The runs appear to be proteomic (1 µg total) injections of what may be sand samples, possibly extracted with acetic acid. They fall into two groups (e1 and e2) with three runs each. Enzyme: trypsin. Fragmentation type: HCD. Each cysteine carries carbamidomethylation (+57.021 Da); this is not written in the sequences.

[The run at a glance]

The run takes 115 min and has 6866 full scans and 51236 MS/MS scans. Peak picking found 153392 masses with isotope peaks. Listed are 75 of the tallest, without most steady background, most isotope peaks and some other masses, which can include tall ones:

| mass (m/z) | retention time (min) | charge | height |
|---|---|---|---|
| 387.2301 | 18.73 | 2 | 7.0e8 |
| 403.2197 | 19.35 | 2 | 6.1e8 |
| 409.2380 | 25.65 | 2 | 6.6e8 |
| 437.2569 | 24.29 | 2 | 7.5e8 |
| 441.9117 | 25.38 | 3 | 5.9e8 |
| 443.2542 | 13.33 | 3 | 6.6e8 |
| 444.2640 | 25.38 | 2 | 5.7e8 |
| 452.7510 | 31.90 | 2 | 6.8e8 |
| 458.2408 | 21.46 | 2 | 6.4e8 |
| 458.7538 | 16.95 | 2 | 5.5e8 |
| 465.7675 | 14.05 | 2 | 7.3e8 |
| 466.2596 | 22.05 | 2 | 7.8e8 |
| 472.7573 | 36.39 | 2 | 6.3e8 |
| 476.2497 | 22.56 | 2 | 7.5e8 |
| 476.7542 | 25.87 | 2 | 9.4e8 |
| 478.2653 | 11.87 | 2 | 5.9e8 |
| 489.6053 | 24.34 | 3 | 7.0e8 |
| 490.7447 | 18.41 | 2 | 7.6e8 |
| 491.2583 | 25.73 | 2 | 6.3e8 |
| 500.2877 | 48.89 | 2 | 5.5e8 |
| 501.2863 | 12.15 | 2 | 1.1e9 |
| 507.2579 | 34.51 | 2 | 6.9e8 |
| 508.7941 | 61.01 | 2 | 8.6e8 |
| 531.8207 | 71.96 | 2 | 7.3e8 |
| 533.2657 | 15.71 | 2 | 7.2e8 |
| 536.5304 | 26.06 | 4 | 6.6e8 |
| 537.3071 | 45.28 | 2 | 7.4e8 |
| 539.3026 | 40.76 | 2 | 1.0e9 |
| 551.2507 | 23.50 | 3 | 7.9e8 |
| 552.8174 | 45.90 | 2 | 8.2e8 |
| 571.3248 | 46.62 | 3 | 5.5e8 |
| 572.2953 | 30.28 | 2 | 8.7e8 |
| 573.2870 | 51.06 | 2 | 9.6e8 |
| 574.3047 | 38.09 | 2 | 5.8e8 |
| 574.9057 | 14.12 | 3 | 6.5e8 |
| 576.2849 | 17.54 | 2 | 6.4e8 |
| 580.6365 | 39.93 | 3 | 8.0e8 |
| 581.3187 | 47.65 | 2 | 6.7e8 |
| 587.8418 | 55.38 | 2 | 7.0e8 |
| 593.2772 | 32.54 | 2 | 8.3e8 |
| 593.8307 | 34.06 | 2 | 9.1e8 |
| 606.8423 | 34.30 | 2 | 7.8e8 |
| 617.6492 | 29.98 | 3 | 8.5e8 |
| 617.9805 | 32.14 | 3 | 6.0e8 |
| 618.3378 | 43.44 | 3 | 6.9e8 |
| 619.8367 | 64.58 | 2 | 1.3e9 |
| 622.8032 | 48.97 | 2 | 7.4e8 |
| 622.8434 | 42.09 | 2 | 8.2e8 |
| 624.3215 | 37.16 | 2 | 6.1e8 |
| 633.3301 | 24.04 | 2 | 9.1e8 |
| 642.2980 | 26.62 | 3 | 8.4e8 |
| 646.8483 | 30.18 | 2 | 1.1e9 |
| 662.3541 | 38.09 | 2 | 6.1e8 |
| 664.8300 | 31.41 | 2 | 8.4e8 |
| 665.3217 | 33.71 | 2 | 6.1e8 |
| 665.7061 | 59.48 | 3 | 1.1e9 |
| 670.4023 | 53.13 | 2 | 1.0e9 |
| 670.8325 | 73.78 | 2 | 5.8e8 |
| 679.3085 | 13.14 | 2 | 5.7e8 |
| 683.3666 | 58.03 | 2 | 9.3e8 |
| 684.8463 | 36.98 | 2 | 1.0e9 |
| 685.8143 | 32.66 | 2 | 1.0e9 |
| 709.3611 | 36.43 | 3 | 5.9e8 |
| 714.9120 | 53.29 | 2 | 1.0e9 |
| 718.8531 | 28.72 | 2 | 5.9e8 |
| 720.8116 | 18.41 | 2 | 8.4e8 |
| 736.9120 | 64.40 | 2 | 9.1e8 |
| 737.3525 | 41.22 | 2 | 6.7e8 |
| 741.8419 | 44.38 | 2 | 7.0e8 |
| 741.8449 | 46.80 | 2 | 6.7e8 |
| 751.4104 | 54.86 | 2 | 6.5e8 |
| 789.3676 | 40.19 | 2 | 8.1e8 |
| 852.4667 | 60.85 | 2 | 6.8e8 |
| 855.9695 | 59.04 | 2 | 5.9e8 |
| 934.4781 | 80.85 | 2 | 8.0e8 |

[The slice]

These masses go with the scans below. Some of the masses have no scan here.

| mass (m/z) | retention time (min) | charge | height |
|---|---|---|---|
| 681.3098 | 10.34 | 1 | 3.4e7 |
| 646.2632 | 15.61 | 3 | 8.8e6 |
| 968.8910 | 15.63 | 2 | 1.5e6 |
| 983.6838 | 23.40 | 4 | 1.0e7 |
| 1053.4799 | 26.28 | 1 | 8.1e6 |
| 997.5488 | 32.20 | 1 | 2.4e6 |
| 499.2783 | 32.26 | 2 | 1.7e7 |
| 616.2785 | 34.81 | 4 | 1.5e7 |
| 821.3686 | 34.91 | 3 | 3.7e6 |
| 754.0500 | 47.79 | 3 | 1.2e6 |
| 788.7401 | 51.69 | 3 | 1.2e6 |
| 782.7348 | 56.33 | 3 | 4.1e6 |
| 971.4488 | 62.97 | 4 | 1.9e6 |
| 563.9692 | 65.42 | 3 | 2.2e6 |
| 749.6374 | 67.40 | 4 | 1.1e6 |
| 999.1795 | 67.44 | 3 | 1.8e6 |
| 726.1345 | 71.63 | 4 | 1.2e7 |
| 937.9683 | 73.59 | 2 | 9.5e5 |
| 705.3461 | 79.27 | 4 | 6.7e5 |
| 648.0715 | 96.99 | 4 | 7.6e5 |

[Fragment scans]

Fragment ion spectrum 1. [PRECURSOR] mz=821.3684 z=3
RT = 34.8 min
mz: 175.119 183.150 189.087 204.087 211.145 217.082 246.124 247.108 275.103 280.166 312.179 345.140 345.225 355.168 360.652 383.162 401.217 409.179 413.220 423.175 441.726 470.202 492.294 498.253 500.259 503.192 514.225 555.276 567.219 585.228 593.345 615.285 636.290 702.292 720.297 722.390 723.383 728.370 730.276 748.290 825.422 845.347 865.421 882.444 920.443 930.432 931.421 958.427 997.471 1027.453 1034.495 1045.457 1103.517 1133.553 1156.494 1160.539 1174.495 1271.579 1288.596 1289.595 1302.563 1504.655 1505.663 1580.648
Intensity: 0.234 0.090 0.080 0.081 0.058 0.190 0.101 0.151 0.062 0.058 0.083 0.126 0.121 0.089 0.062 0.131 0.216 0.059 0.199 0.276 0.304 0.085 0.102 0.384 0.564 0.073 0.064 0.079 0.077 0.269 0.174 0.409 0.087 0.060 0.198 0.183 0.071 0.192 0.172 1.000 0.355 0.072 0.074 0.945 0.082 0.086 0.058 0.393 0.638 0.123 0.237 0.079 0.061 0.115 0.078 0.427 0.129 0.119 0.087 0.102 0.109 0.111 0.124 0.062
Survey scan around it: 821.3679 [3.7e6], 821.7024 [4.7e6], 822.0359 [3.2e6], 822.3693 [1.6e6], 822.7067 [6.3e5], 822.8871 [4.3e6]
Fragment ions: 175.119 [y1], 183.150 [internal PI-CO], 189.087 [internal ST], 211.145 [internal PI], 217.082 [internal SE], 312.179 [y2], 345.140 [internal SEQ], 423.175 [b8++], 441.726 [y8++], 470.202 [b5], 500.259 [y4], 503.192 [internal HSDY], 514.225 [b10-H2O++], 555.276 [internal PISEQ], 567.219 [b6-H2O], 585.228 [b6], 615.285 [y5], 636.290 [y11-NH3++], 720.297 [a7], 728.370 [y6], 730.276 [b7-H2O], 748.290 [b7], 825.422 [y7], 845.347 [b8], 865.421 [y8-NH3], 882.444 [y8], 930.432 [y16-H2O++], 958.427 [b9], 997.471 [y9], 1027.453 [b10-H2O], 1045.457 [b10], 1156.494 [b11-H2O], 1160.539 [y10], 1174.495 [b11], 1288.596 [y11], 1289.595 [y11 iso1], 1302.563 [b12], 1504.655 [y13], 1505.663 [y13 iso1], 1580.648 [b14]
Top candidate: SSAHSDYPISEQYDGPLDSTHR
Chance of being right: 99%
Lower-ranked matches: n/a

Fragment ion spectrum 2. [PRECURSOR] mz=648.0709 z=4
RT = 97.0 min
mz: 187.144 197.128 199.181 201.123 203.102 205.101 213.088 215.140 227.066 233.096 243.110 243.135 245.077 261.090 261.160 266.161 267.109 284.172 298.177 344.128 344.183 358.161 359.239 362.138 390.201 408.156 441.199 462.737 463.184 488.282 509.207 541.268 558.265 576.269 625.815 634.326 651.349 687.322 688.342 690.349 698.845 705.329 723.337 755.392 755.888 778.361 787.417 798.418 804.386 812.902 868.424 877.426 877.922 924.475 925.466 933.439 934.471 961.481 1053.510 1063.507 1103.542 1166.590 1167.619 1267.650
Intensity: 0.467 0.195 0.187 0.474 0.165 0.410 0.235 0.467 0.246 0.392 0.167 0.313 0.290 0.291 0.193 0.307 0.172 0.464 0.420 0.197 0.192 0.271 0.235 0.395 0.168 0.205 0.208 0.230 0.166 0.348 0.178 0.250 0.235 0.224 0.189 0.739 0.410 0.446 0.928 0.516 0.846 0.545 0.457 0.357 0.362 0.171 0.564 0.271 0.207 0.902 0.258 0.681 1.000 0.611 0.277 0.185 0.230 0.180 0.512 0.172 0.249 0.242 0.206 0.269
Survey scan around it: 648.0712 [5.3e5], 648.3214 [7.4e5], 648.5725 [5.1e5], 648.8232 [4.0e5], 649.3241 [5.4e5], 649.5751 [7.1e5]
Fragment ions: 187.144 [a2], 197.128 [b2-H2O], 203.102 [internal TT], 205.101 [internal TM-CO], 215.140 [b2], 227.066 [internal ED-H2O], 233.096 [internal TM], 243.135 [internal LE], 245.077 [internal ED], 261.090 [internal ME], 261.160 [internal FL], 266.161 [y2-H2O], 267.109 [internal EH], 284.172 [y2], 298.177 [b3-H2O], 344.128 [internal TME-H2O], 344.183 [internal LET], 358.161 [internal LED], 362.138 [internal TME], 390.201 [internal EFL], 408.156 [internal MEF], 462.737 [y7++], 463.184 [internal TTME], 509.207 [internal TMEF], 541.268 [y4], 558.265 [b5-H2O], 576.269 [b5], 625.815 [y10-NH3++], 634.326 [y10++], 688.342 [y5], 698.845 [y11++], 705.329 [b6-H2O], 723.337 [b6], 755.392 [y12++], 755.888 [y12++ iso1], 787.417 [y6], 804.386 [y13-NH3++], 812.902 [y13++], 868.424 [y14-H2O++], 877.426 [y14++], 877.922 [y14++ iso1], 924.475 [y7], 925.466 [y15-NH3++], 1053.510 [y8], 1063.507 [y17-NH3++], 1166.590 [y9], 1267.650 [y10]
Top candidate: LTTMEFLEDLETLEHVFEQHK
Chance of being right: 99%
Lower-ranked matches: n/a

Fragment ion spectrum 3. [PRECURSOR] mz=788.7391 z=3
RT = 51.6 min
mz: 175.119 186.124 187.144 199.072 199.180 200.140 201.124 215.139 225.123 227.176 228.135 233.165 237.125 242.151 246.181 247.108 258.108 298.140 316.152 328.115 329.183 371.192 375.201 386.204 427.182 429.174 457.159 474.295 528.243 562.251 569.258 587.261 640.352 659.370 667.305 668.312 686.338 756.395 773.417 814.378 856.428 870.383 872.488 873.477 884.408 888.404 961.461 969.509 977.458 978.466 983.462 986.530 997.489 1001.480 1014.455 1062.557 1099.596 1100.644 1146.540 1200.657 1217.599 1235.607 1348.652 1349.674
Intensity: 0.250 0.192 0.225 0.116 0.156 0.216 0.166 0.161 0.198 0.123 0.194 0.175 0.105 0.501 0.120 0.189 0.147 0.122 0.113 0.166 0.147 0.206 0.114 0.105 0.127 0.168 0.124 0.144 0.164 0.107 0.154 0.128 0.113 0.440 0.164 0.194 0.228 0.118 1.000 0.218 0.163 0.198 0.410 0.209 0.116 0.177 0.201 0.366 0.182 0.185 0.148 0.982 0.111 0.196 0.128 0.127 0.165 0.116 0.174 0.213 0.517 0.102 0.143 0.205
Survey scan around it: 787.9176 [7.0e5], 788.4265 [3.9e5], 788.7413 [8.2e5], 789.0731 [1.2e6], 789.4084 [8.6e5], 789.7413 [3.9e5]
Fragment ions: 187.144 [internal TL-CO], 200.140 [internal LN-CO], 201.124 [internal SI], 215.139 [internal TL], 225.123 [b2-NH3], 228.135 [internal LN], 242.151 [b2], 246.181 [y2], 258.108 [internal QE], 298.140 [internal SEV-H2O], 316.152 [internal SEV], 329.183 [internal TLN], 371.192 [b3], 429.174 [internal NGQE], 474.295 [y4], 569.258 [b5-H2O], 587.261 [b5], 659.370 [y6], 686.338 [b6], 756.395 [y7-NH3], 773.417 [y7], 870.383 [b8-H2O], 872.488 [y8], 888.404 [b8], 969.509 [y9-NH3], 983.462 [b9-H2O], 986.530 [y9], 1001.480 [b9], 1099.596 [y10], 1146.540 [b10-H2O], 1200.657 [y11]
Top candidate: LQESEVN(+0.98)SIYTLNVNGQEVVK
Chance of being right: 95%
Lower-ranked matches: n/a

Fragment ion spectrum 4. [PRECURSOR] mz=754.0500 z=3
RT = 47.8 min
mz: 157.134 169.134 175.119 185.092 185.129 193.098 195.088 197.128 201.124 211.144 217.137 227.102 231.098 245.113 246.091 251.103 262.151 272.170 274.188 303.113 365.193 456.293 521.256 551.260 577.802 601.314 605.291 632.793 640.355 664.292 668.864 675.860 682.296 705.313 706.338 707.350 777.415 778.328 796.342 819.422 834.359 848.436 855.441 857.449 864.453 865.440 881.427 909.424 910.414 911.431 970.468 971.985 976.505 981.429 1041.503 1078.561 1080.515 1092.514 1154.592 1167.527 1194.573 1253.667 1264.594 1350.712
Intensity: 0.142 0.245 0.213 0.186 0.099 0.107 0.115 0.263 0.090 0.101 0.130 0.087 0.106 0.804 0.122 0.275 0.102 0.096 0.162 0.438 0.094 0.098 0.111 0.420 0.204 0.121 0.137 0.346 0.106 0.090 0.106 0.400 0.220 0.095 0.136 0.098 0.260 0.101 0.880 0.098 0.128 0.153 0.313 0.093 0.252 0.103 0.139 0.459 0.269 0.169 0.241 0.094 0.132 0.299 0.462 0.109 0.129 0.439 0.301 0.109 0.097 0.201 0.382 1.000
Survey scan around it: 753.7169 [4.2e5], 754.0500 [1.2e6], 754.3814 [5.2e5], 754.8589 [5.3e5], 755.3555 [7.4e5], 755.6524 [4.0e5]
Fragment ions: none
Top candidate: none found
Part of the spectrum fits: HGGLGEMNIPVLADTNHQISR (3+), giving 175.119 [y1], 195.088 [b2], 262.151 [y2], 365.193 [b4], 551.260 [b6], 640.355 [y5], 682.296 [b7], 796.342 [b8], 855.441 [y7], 909.424 [b9], 970.468 [y8], 1041.503 [y9], 1154.592 [y10], 1253.667 [y11], 1350.712 [y12]

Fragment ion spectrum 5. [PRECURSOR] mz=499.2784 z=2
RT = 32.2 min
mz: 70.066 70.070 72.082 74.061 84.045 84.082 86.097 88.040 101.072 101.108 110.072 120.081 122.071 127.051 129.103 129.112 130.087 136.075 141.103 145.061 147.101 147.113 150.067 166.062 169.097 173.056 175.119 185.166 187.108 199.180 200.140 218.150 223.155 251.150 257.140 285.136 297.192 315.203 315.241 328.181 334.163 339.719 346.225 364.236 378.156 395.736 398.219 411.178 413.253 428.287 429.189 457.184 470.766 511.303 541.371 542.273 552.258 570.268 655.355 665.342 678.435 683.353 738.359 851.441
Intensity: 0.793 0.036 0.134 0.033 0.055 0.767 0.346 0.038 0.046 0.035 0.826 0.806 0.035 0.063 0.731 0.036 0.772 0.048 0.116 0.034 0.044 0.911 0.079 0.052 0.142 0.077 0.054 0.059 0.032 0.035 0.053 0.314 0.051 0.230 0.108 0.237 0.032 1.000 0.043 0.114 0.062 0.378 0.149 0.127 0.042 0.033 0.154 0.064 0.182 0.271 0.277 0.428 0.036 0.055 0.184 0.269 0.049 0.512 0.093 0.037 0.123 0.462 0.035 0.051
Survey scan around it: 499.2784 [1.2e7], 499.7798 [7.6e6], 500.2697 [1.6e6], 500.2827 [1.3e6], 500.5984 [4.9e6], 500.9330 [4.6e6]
Fragment ions: 70.066 [immonium P], 84.082 [immonium K-NH3], 86.097 [immonium L/I], 88.040 [immonium D], 101.108 [immonium K], 110.072 [immonium H], 120.081 [immonium F], 129.103 [y1-H2O], 130.087 [y1-NH3], 141.103 [internal PA-CO], 145.061 [a2], 147.113 [y1], 169.097 [internal PA], 173.056 [b2], 200.140 [y2-H2O], 218.150 [y2], 223.155 [internal HL-CO], 251.150 [internal HL], 257.140 [internal FH-CO], 285.136 [internal FH], 297.192 [y3-H2O], 315.203 [y3], 339.719 [y6++], 364.236 [internal HLL], 398.219 [internal FHL], 413.253 [y7++], 428.287 [y4], 429.189 [a4], 457.184 [b4], 470.766 [y8++], 511.303 [internal FHLL], 541.371 [y5], 542.273 [a5], 552.258 [b5-H2O], 570.268 [b5], 655.355 [a6], 665.342 [b6-H2O], 678.435 [y6], 683.353 [b6], 851.441 [b8]
Top candidate: GDFHLLPAK
Chance of being right: 99%
Lower-ranked matches: n/a

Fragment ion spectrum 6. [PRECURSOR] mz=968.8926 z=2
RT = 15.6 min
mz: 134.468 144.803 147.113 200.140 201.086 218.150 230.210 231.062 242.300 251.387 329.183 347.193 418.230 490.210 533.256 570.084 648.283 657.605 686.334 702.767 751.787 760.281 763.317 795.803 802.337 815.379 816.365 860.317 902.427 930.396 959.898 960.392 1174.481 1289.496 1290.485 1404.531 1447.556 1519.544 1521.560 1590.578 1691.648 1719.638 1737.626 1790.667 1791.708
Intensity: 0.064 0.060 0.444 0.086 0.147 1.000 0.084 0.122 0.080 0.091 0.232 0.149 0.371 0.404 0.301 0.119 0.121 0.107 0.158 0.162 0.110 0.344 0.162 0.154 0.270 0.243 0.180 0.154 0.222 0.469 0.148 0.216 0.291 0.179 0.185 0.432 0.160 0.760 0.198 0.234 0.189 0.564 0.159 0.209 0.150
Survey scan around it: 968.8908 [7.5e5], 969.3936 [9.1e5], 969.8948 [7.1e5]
Fragment ions: 147.113 [y1], 200.140 [y2-H2O], 201.086 [internal AE], 218.150 [y2], 231.062 [internal DD], 329.183 [y3-H2O], 347.193 [y3], 418.230 [y4], 490.210 [b4], 533.256 [y5], 648.283 [y6], 686.334 [b6], 702.767 [b12++], 760.281 [b13++], 763.317 [y7], 795.803 [b14++], 802.337 [y14++], 815.379 [b7], 860.317 [b15++], 930.396 [b8], 959.898 [precursor-H2O++], 960.392 [precursor-NH3++], 1174.481 [b10], 1289.496 [b11], 1404.531 [b12], 1447.556 [y13], 1519.544 [b13], 1590.578 [b14], 1719.638 [b15], 1790.667 [b16]
Top candidate: MSDRPVEDEDDDDAEAK
Chance of being right: 99%
Lower-ranked matches: n/a

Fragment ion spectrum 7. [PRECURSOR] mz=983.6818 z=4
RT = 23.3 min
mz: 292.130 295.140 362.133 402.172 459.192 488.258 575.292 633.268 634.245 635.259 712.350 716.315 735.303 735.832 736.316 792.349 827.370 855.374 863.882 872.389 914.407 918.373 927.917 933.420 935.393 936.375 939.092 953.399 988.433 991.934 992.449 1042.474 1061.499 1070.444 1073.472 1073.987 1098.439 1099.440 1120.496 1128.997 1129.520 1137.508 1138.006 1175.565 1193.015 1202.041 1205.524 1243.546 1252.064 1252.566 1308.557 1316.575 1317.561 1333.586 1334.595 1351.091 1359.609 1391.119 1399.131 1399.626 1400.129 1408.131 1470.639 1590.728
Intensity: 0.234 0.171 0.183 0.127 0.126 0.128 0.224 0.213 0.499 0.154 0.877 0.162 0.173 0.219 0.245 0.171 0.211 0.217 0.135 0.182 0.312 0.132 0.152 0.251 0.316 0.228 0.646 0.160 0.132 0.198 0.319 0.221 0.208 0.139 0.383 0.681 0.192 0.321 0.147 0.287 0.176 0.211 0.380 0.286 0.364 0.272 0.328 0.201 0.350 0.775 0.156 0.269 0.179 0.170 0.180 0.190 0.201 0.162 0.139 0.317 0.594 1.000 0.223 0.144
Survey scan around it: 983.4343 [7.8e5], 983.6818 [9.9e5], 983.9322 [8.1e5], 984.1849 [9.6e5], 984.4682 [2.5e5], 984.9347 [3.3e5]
Fragment ions: none
Top candidate: no confident match

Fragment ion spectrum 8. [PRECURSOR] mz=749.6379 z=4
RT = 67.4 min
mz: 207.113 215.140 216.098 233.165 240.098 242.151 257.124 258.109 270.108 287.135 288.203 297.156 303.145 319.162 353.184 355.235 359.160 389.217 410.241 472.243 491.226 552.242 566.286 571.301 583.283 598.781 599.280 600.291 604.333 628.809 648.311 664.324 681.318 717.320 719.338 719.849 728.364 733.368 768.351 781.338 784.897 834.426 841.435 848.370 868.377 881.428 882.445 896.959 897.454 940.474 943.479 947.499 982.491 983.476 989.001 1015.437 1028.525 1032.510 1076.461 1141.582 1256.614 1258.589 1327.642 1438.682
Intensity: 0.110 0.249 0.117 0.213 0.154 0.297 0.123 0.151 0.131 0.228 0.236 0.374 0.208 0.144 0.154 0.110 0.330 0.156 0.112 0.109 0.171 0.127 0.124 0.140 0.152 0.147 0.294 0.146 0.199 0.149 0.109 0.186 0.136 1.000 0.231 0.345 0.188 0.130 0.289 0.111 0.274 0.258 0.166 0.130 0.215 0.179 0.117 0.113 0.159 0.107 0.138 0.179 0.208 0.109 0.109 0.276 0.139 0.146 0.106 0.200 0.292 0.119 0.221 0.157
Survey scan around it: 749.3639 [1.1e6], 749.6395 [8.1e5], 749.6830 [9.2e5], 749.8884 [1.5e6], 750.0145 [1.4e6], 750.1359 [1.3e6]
Fragment ions: 270.108 [b3-NH3], 287.135 [b3], 297.156 [internal PAQ], 319.162 [y3], 355.235 [internal QLI], 410.241 [internal PAQL], 491.226 [internal QSFQ], 571.301 [y11++], 583.283 [b6], 604.333 [y6], 628.809 [y12++], 664.324 [y13++], 719.338 [y14-H2O++], 719.849 [y14-NH3++], 728.364 [y14++], 733.368 [y7], 784.897 [y15++], 834.426 [y8], 841.435 [y16++], 896.959 [y17-NH3++], 897.454 [y17-NH3++ iso1], 947.499 [y9], 1141.582 [y11], 1256.614 [y12], 1327.642 [y13], 1438.682 [y14-NH3]
Top candidate: NATPAQLQSFQQLIQAN(+0.98)GHLTETALDGK
Chance of being right: 90%
Lower-ranked matches: n/a

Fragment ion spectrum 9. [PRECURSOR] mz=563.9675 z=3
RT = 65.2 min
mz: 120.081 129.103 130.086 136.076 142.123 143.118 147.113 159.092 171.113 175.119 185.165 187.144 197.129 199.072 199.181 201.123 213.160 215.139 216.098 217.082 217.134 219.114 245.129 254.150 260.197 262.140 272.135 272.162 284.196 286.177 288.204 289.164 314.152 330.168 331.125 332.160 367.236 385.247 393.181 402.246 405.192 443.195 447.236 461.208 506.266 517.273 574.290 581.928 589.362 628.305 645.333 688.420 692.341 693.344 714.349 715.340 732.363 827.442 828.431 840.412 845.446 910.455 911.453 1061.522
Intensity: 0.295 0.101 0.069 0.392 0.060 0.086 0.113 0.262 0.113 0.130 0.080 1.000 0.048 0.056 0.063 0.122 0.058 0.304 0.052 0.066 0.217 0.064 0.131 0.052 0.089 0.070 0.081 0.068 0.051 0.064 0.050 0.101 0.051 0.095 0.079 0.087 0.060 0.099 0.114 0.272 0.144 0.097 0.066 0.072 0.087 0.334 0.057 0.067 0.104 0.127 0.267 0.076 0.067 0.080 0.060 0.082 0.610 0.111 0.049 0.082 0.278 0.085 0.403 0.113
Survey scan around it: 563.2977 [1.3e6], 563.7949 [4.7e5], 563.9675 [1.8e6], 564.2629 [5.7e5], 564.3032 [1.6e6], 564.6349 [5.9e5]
Fragment ions: 120.081 [immonium F], 143.118 [a2], 171.113 [b2], 175.119 [y1], 254.150 [internal GLT-H2O], 272.135 [y2-NH3], 272.162 [internal GLT], 284.196 [b3], 289.164 [y2], 314.152 [internal PFS-H2O], 330.168 [internal SEL], 331.125 [internal SQD], 332.160 [internal PFS], 367.236 [b4-H2O], 385.247 [b4], 402.246 [y3], 517.273 [y4], 574.290 [internal PFSEL], 628.305 [y5-NH3], 645.333 [y5], 714.349 [y6-H2O], 715.340 [y6-NH3], 732.363 [y6], 845.446 [b8], 1061.522 [y9]
Top candidate: LGLTPFSELSQDINR
Chance of being right: 99%
Lower-ranked matches: n/a
Likely also present: TIAFWLMDK (2+), giving 147.113 [y1], 215.139 [b2], 262.140 [y2], 286.177 [b3], 393.181 [y3], 506.266 [y4], 692.341 [y5], 910.455 [y7]

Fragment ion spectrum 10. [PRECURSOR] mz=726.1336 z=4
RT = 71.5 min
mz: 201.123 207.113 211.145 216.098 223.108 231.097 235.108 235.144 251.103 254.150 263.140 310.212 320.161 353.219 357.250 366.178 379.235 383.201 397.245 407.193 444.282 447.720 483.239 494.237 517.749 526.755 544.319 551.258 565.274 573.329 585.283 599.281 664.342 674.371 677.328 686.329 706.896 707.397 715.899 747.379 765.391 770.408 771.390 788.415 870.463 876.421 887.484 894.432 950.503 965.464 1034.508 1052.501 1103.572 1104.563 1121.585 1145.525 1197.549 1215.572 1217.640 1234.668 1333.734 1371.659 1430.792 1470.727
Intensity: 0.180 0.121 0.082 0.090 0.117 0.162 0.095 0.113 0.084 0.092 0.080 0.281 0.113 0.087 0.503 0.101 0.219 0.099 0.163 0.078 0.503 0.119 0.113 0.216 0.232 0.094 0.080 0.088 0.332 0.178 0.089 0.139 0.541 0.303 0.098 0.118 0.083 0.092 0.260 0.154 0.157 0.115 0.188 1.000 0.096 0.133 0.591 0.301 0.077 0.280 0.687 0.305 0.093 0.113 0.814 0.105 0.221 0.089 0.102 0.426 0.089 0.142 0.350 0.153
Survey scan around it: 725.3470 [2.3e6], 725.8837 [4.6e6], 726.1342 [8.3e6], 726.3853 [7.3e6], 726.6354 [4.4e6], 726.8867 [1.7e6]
Fragment ions: none
Top candidate: unassigned
Part of the spectrum fits: IDHQAVTEASYVGVPVISFVNTESPLK (4+), giving 357.250 [y3], 366.178 [b3], 444.282 [y4], 494.237 [b4], 565.274 [b5], 573.329 [y5], 664.342 [b6], 674.371 [y6], 765.391 [b7], 788.415 [y7], 887.484 [y8], 894.432 [b8], 965.464 [b9], 1052.501 [b10], 1121.585 [y10], 1215.572 [b11], 1234.668 [y11], 1333.734 [y12], 1371.659 [b13], 1430.792 [y13], 1470.727 [b14]

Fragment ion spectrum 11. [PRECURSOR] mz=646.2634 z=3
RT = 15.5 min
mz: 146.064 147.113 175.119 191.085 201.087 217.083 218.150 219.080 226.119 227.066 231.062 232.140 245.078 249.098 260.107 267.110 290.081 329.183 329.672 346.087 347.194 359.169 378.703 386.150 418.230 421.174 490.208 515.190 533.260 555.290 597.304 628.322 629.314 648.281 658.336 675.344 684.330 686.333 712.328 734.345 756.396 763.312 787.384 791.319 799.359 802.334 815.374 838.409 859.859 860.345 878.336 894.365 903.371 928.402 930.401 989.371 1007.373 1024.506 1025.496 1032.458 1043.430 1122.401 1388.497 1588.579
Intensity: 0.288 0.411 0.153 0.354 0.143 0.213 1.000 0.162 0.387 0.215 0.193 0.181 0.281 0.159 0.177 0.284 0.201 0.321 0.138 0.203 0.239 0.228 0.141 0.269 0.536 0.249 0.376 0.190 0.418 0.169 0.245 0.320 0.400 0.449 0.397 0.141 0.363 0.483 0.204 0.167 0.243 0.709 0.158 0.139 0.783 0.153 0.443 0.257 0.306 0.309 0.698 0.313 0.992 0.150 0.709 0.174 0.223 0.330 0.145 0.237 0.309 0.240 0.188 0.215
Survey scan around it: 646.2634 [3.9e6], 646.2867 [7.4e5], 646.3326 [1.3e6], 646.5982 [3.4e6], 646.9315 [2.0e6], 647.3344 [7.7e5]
The same neutral mass as scan 6, in a different charge state and at about the same time. Shared peaks include scan 6's y1, y2, y3, y4, y5, y6, y7 and y14++.
Fragment ions: 147.113 [y1], 191.085 [a2], 201.087 [internal AE], 217.083 [internal ED-CO], 218.150 [y2], 219.080 [b2], 227.066 [internal ED-H2O], 231.062 [internal DD], 245.078 [internal ED], 329.183 [y3-H2O], 346.087 [internal DDD], 347.194 [y3], 359.169 [internal SDR], 418.230 [y4], 490.208 [b4], 533.260 [y5], 648.281 [y6], 658.336 [a6], 686.333 [b6], 763.312 [y7], 802.334 [y14++], 815.374 [b7], 859.859 [y15++], 878.336 [y8], 894.365 [y16-H2O++], 903.371 [y16++], 930.401 [b8], 989.371 [y9-H2O], 1007.373 [y9], 1122.401 [y10]
Top candidate: MSDRPVEDEDDDDAEAK
Chance of being right: 99%
Lower-ranked matches: n/a

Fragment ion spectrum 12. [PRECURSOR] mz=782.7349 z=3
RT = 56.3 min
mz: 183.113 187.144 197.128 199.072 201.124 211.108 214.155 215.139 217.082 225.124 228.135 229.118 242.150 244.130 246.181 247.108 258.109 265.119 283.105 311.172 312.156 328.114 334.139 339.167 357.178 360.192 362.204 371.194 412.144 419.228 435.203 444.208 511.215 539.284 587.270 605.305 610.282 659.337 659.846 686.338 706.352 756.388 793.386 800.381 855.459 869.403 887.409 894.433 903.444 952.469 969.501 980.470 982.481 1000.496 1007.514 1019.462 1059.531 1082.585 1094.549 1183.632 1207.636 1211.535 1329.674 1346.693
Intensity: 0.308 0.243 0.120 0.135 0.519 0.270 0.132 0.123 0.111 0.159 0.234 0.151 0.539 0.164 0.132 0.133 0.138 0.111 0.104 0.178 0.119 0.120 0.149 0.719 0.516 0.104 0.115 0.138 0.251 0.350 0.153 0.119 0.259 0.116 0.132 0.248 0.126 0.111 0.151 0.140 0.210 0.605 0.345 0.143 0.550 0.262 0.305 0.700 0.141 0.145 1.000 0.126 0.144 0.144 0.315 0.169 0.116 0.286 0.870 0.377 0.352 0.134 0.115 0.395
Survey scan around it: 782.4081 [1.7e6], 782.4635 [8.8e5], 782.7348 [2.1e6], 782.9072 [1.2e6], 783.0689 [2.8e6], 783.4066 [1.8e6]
Compared with scan 3, this peptide measures about 18.01 Da lighter. The peaks in common include that scan's b2, b3, b5, b6 and y2.
Fragment ions: 214.155 [a2], 225.124 [b2-NH3], 242.150 [b2], 246.181 [y2], 283.105 [internal N(-17.03)GQ], 339.167 [internal QEV-H2O], 357.178 [internal QEV], 371.194 [b3], 412.144 [internal N(-17.03)GQE], 419.228 [y8-H2O++], 587.270 [b5], 659.337 [y18+++], 686.338 [b6], 756.388 [y7], 800.381 [b7], 855.459 [y8], 869.403 [b8-H2O], 887.409 [b8], 952.469 [y9-NH3], 969.501 [y9], 982.481 [b9-H2O], 1000.496 [b9], 1082.585 [y10], 1183.632 [y11], 1329.674 [y12-NH3], 1346.693 [y12]
Top candidate: LQESEVNSIYTLNVN(-17.03)GQEVVK
Chance of being right: 50%
Lower-ranked matches: LQESEVNSIYTLNVNGQ(-17.03)EVVK (20%); something unlisted (30%)
Too few site-determining ions to place the modification firmly.

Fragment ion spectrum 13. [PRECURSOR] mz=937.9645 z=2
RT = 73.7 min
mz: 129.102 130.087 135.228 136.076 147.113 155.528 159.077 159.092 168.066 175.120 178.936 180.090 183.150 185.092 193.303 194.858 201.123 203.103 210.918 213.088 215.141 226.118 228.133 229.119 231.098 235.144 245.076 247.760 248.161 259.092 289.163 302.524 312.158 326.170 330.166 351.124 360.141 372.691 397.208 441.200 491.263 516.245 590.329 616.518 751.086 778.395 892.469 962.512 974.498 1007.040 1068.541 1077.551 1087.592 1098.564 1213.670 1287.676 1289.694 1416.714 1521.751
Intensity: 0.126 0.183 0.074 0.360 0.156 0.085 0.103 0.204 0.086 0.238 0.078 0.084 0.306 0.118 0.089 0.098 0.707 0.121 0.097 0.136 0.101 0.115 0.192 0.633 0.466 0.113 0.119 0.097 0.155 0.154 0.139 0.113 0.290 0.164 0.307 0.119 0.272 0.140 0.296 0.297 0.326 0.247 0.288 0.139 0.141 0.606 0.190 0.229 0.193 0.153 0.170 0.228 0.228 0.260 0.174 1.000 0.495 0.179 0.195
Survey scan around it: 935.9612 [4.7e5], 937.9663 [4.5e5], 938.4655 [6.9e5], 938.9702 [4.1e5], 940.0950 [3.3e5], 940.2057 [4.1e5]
Fragment ions: 129.102 [y1-H2O], 130.087 [y1-NH3], 147.113 [y1], 159.092 [immonium W], 201.123 [a2], 203.103 [internal TE-CO], 213.088 [internal TE-H2O], 215.141 [internal IT], 229.119 [b2], 231.098 [internal TE], 248.161 [y2], 259.092 [internal EE], 312.158 [b3-H2O], 326.170 [internal PID], 330.166 [b3], 360.141 [internal TEE], 397.208 [internal PIDA], 441.200 [b4-H2O], 491.263 [y4], 590.329 [y5], 778.395 [y7], 962.512 [y9], 1077.551 [y10], 1287.676 [y12], 1416.714 [y13]
Top candidate: DITEEPIDAIGMVGWTK
Chance of being right: 99%
Lower-ranked matches: n/a

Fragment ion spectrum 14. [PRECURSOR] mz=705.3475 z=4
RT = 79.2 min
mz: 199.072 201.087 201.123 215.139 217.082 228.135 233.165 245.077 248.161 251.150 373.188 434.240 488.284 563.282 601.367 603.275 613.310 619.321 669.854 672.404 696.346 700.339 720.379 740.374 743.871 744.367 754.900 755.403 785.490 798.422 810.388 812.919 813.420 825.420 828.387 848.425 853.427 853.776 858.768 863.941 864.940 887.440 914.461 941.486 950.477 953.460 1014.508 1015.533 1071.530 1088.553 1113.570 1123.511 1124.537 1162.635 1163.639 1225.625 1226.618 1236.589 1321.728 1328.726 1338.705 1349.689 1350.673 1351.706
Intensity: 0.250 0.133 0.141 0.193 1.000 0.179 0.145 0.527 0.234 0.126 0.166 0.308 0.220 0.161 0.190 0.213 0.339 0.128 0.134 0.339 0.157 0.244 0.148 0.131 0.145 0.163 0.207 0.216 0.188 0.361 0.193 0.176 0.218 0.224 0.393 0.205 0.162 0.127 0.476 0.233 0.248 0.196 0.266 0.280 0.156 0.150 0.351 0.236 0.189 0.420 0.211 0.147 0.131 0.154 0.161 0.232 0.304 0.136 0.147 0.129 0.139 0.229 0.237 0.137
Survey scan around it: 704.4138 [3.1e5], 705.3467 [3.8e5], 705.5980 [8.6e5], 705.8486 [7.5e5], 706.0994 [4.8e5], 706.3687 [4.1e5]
Fragment ions: 217.082 [a2], 245.077 [b2], 248.161 [y2], 251.150 [internal LH], 434.240 [y3], 563.282 [y4], 603.275 [b5], 613.310 [y9++], 669.854 [y10++], 754.900 [y12++], 755.403 [y12++ iso1], 798.422 [y13++], 828.387 [b7], 858.768 [y21+++], 863.941 [y14++], 914.461 [y15++], 941.486 [y7], 1071.530 [y8-NH3], 1088.553 [y8], 1225.625 [y9], 1226.618 [y9 iso1], 1338.705 [y10]
Top candidate: DETTRPQYTMSGILHFIQHEWTK
Chance of being right: 98%
Lower-ranked matches: n/a

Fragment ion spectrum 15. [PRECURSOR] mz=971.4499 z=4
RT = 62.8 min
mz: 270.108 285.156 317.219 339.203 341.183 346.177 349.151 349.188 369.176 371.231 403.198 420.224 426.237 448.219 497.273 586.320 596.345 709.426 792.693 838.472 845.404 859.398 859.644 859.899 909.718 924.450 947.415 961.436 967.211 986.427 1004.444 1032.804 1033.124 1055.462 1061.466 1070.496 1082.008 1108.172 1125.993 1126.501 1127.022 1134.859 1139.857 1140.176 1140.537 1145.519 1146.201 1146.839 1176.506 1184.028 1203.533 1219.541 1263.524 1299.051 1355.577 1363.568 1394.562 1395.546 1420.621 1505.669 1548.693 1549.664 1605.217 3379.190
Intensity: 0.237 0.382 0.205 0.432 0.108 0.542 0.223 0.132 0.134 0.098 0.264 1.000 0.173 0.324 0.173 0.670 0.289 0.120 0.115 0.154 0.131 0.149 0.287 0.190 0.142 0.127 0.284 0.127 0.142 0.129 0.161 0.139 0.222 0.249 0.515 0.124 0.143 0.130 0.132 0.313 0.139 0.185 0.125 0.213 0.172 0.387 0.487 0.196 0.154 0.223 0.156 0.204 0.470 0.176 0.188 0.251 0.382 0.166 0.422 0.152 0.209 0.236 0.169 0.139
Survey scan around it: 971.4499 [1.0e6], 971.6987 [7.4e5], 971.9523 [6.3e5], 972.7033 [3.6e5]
Fragment ions: 270.108 [internal PGD], 285.156 [b4], 317.219 [y3], 339.203 [internal PQL], 369.176 [internal PGDV], 371.231 [internal LSAV], 420.224 [a5], 426.237 [internal PQLS], 448.219 [b5], 497.273 [internal PQLSA], 586.320 [y6], 947.415 [y9], 986.427 [y20++], 1004.444 [y10], 1032.804 [y31+++], 1061.466 [y11], 1070.496 [y32+++], 1125.993 [y23++], 1126.501 [y23++ iso1], 1145.519 [y34+++], 1176.506 [y12], 1263.524 [y13], 1299.051 [y26++], 1363.568 [y27++], 1394.562 [y14], 1548.693 [y31++], 1605.217 [y32++]
Top candidate: AGVGYPQLSAVLECADAAHGLNGHVMSDGGCSNPGDVAK via the M+1 peak
Chance of being right: 85%
Lower-ranked matches: something unlisted (15%)

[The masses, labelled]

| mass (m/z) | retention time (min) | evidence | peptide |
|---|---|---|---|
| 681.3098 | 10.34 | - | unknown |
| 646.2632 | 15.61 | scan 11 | MSDRPVEDEDDDDAEAK |
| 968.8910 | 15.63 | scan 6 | MSDRPVEDEDDDDAEAK |
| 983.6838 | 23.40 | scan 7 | unknown |
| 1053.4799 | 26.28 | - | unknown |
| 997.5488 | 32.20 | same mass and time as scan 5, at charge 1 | GDFHLLPAK |
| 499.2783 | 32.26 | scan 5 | GDFHLLPAK |
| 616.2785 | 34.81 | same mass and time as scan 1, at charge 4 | SSAHSDYPISEQYDGPLDSTHR |
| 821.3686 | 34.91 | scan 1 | SSAHSDYPISEQYDGPLDSTHR |
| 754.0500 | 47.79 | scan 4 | unknown |
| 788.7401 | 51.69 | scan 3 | LQESEVN(+0.98)SIYTLNVNGQEVVK |
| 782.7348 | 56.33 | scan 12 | LQESEVNSIYTLNVN(-17.03)GQEVVK (uncertain) |
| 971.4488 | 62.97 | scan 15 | AGVGYPQLSAVLECADAAHGLNGHVMSDGGCSNPGDVAK via the M+1 peak |
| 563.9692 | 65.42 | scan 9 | LGLTPFSELSQDINR |
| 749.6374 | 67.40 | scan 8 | NATPAQLQSFQQLIQAN(+0.98)GHLTETALDGK |
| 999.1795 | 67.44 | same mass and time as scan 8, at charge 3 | NATPAQLQSFQQLIQAN(+0.98)GHLTETALDGK |
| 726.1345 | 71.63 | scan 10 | unknown |
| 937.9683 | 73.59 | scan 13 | DITEEPIDAIGMVGWTK |
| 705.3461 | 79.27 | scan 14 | DETTRPQYTMSGILHFIQHEWTK |
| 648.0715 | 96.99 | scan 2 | LTTMEFLEDLETLEHVFEQHK |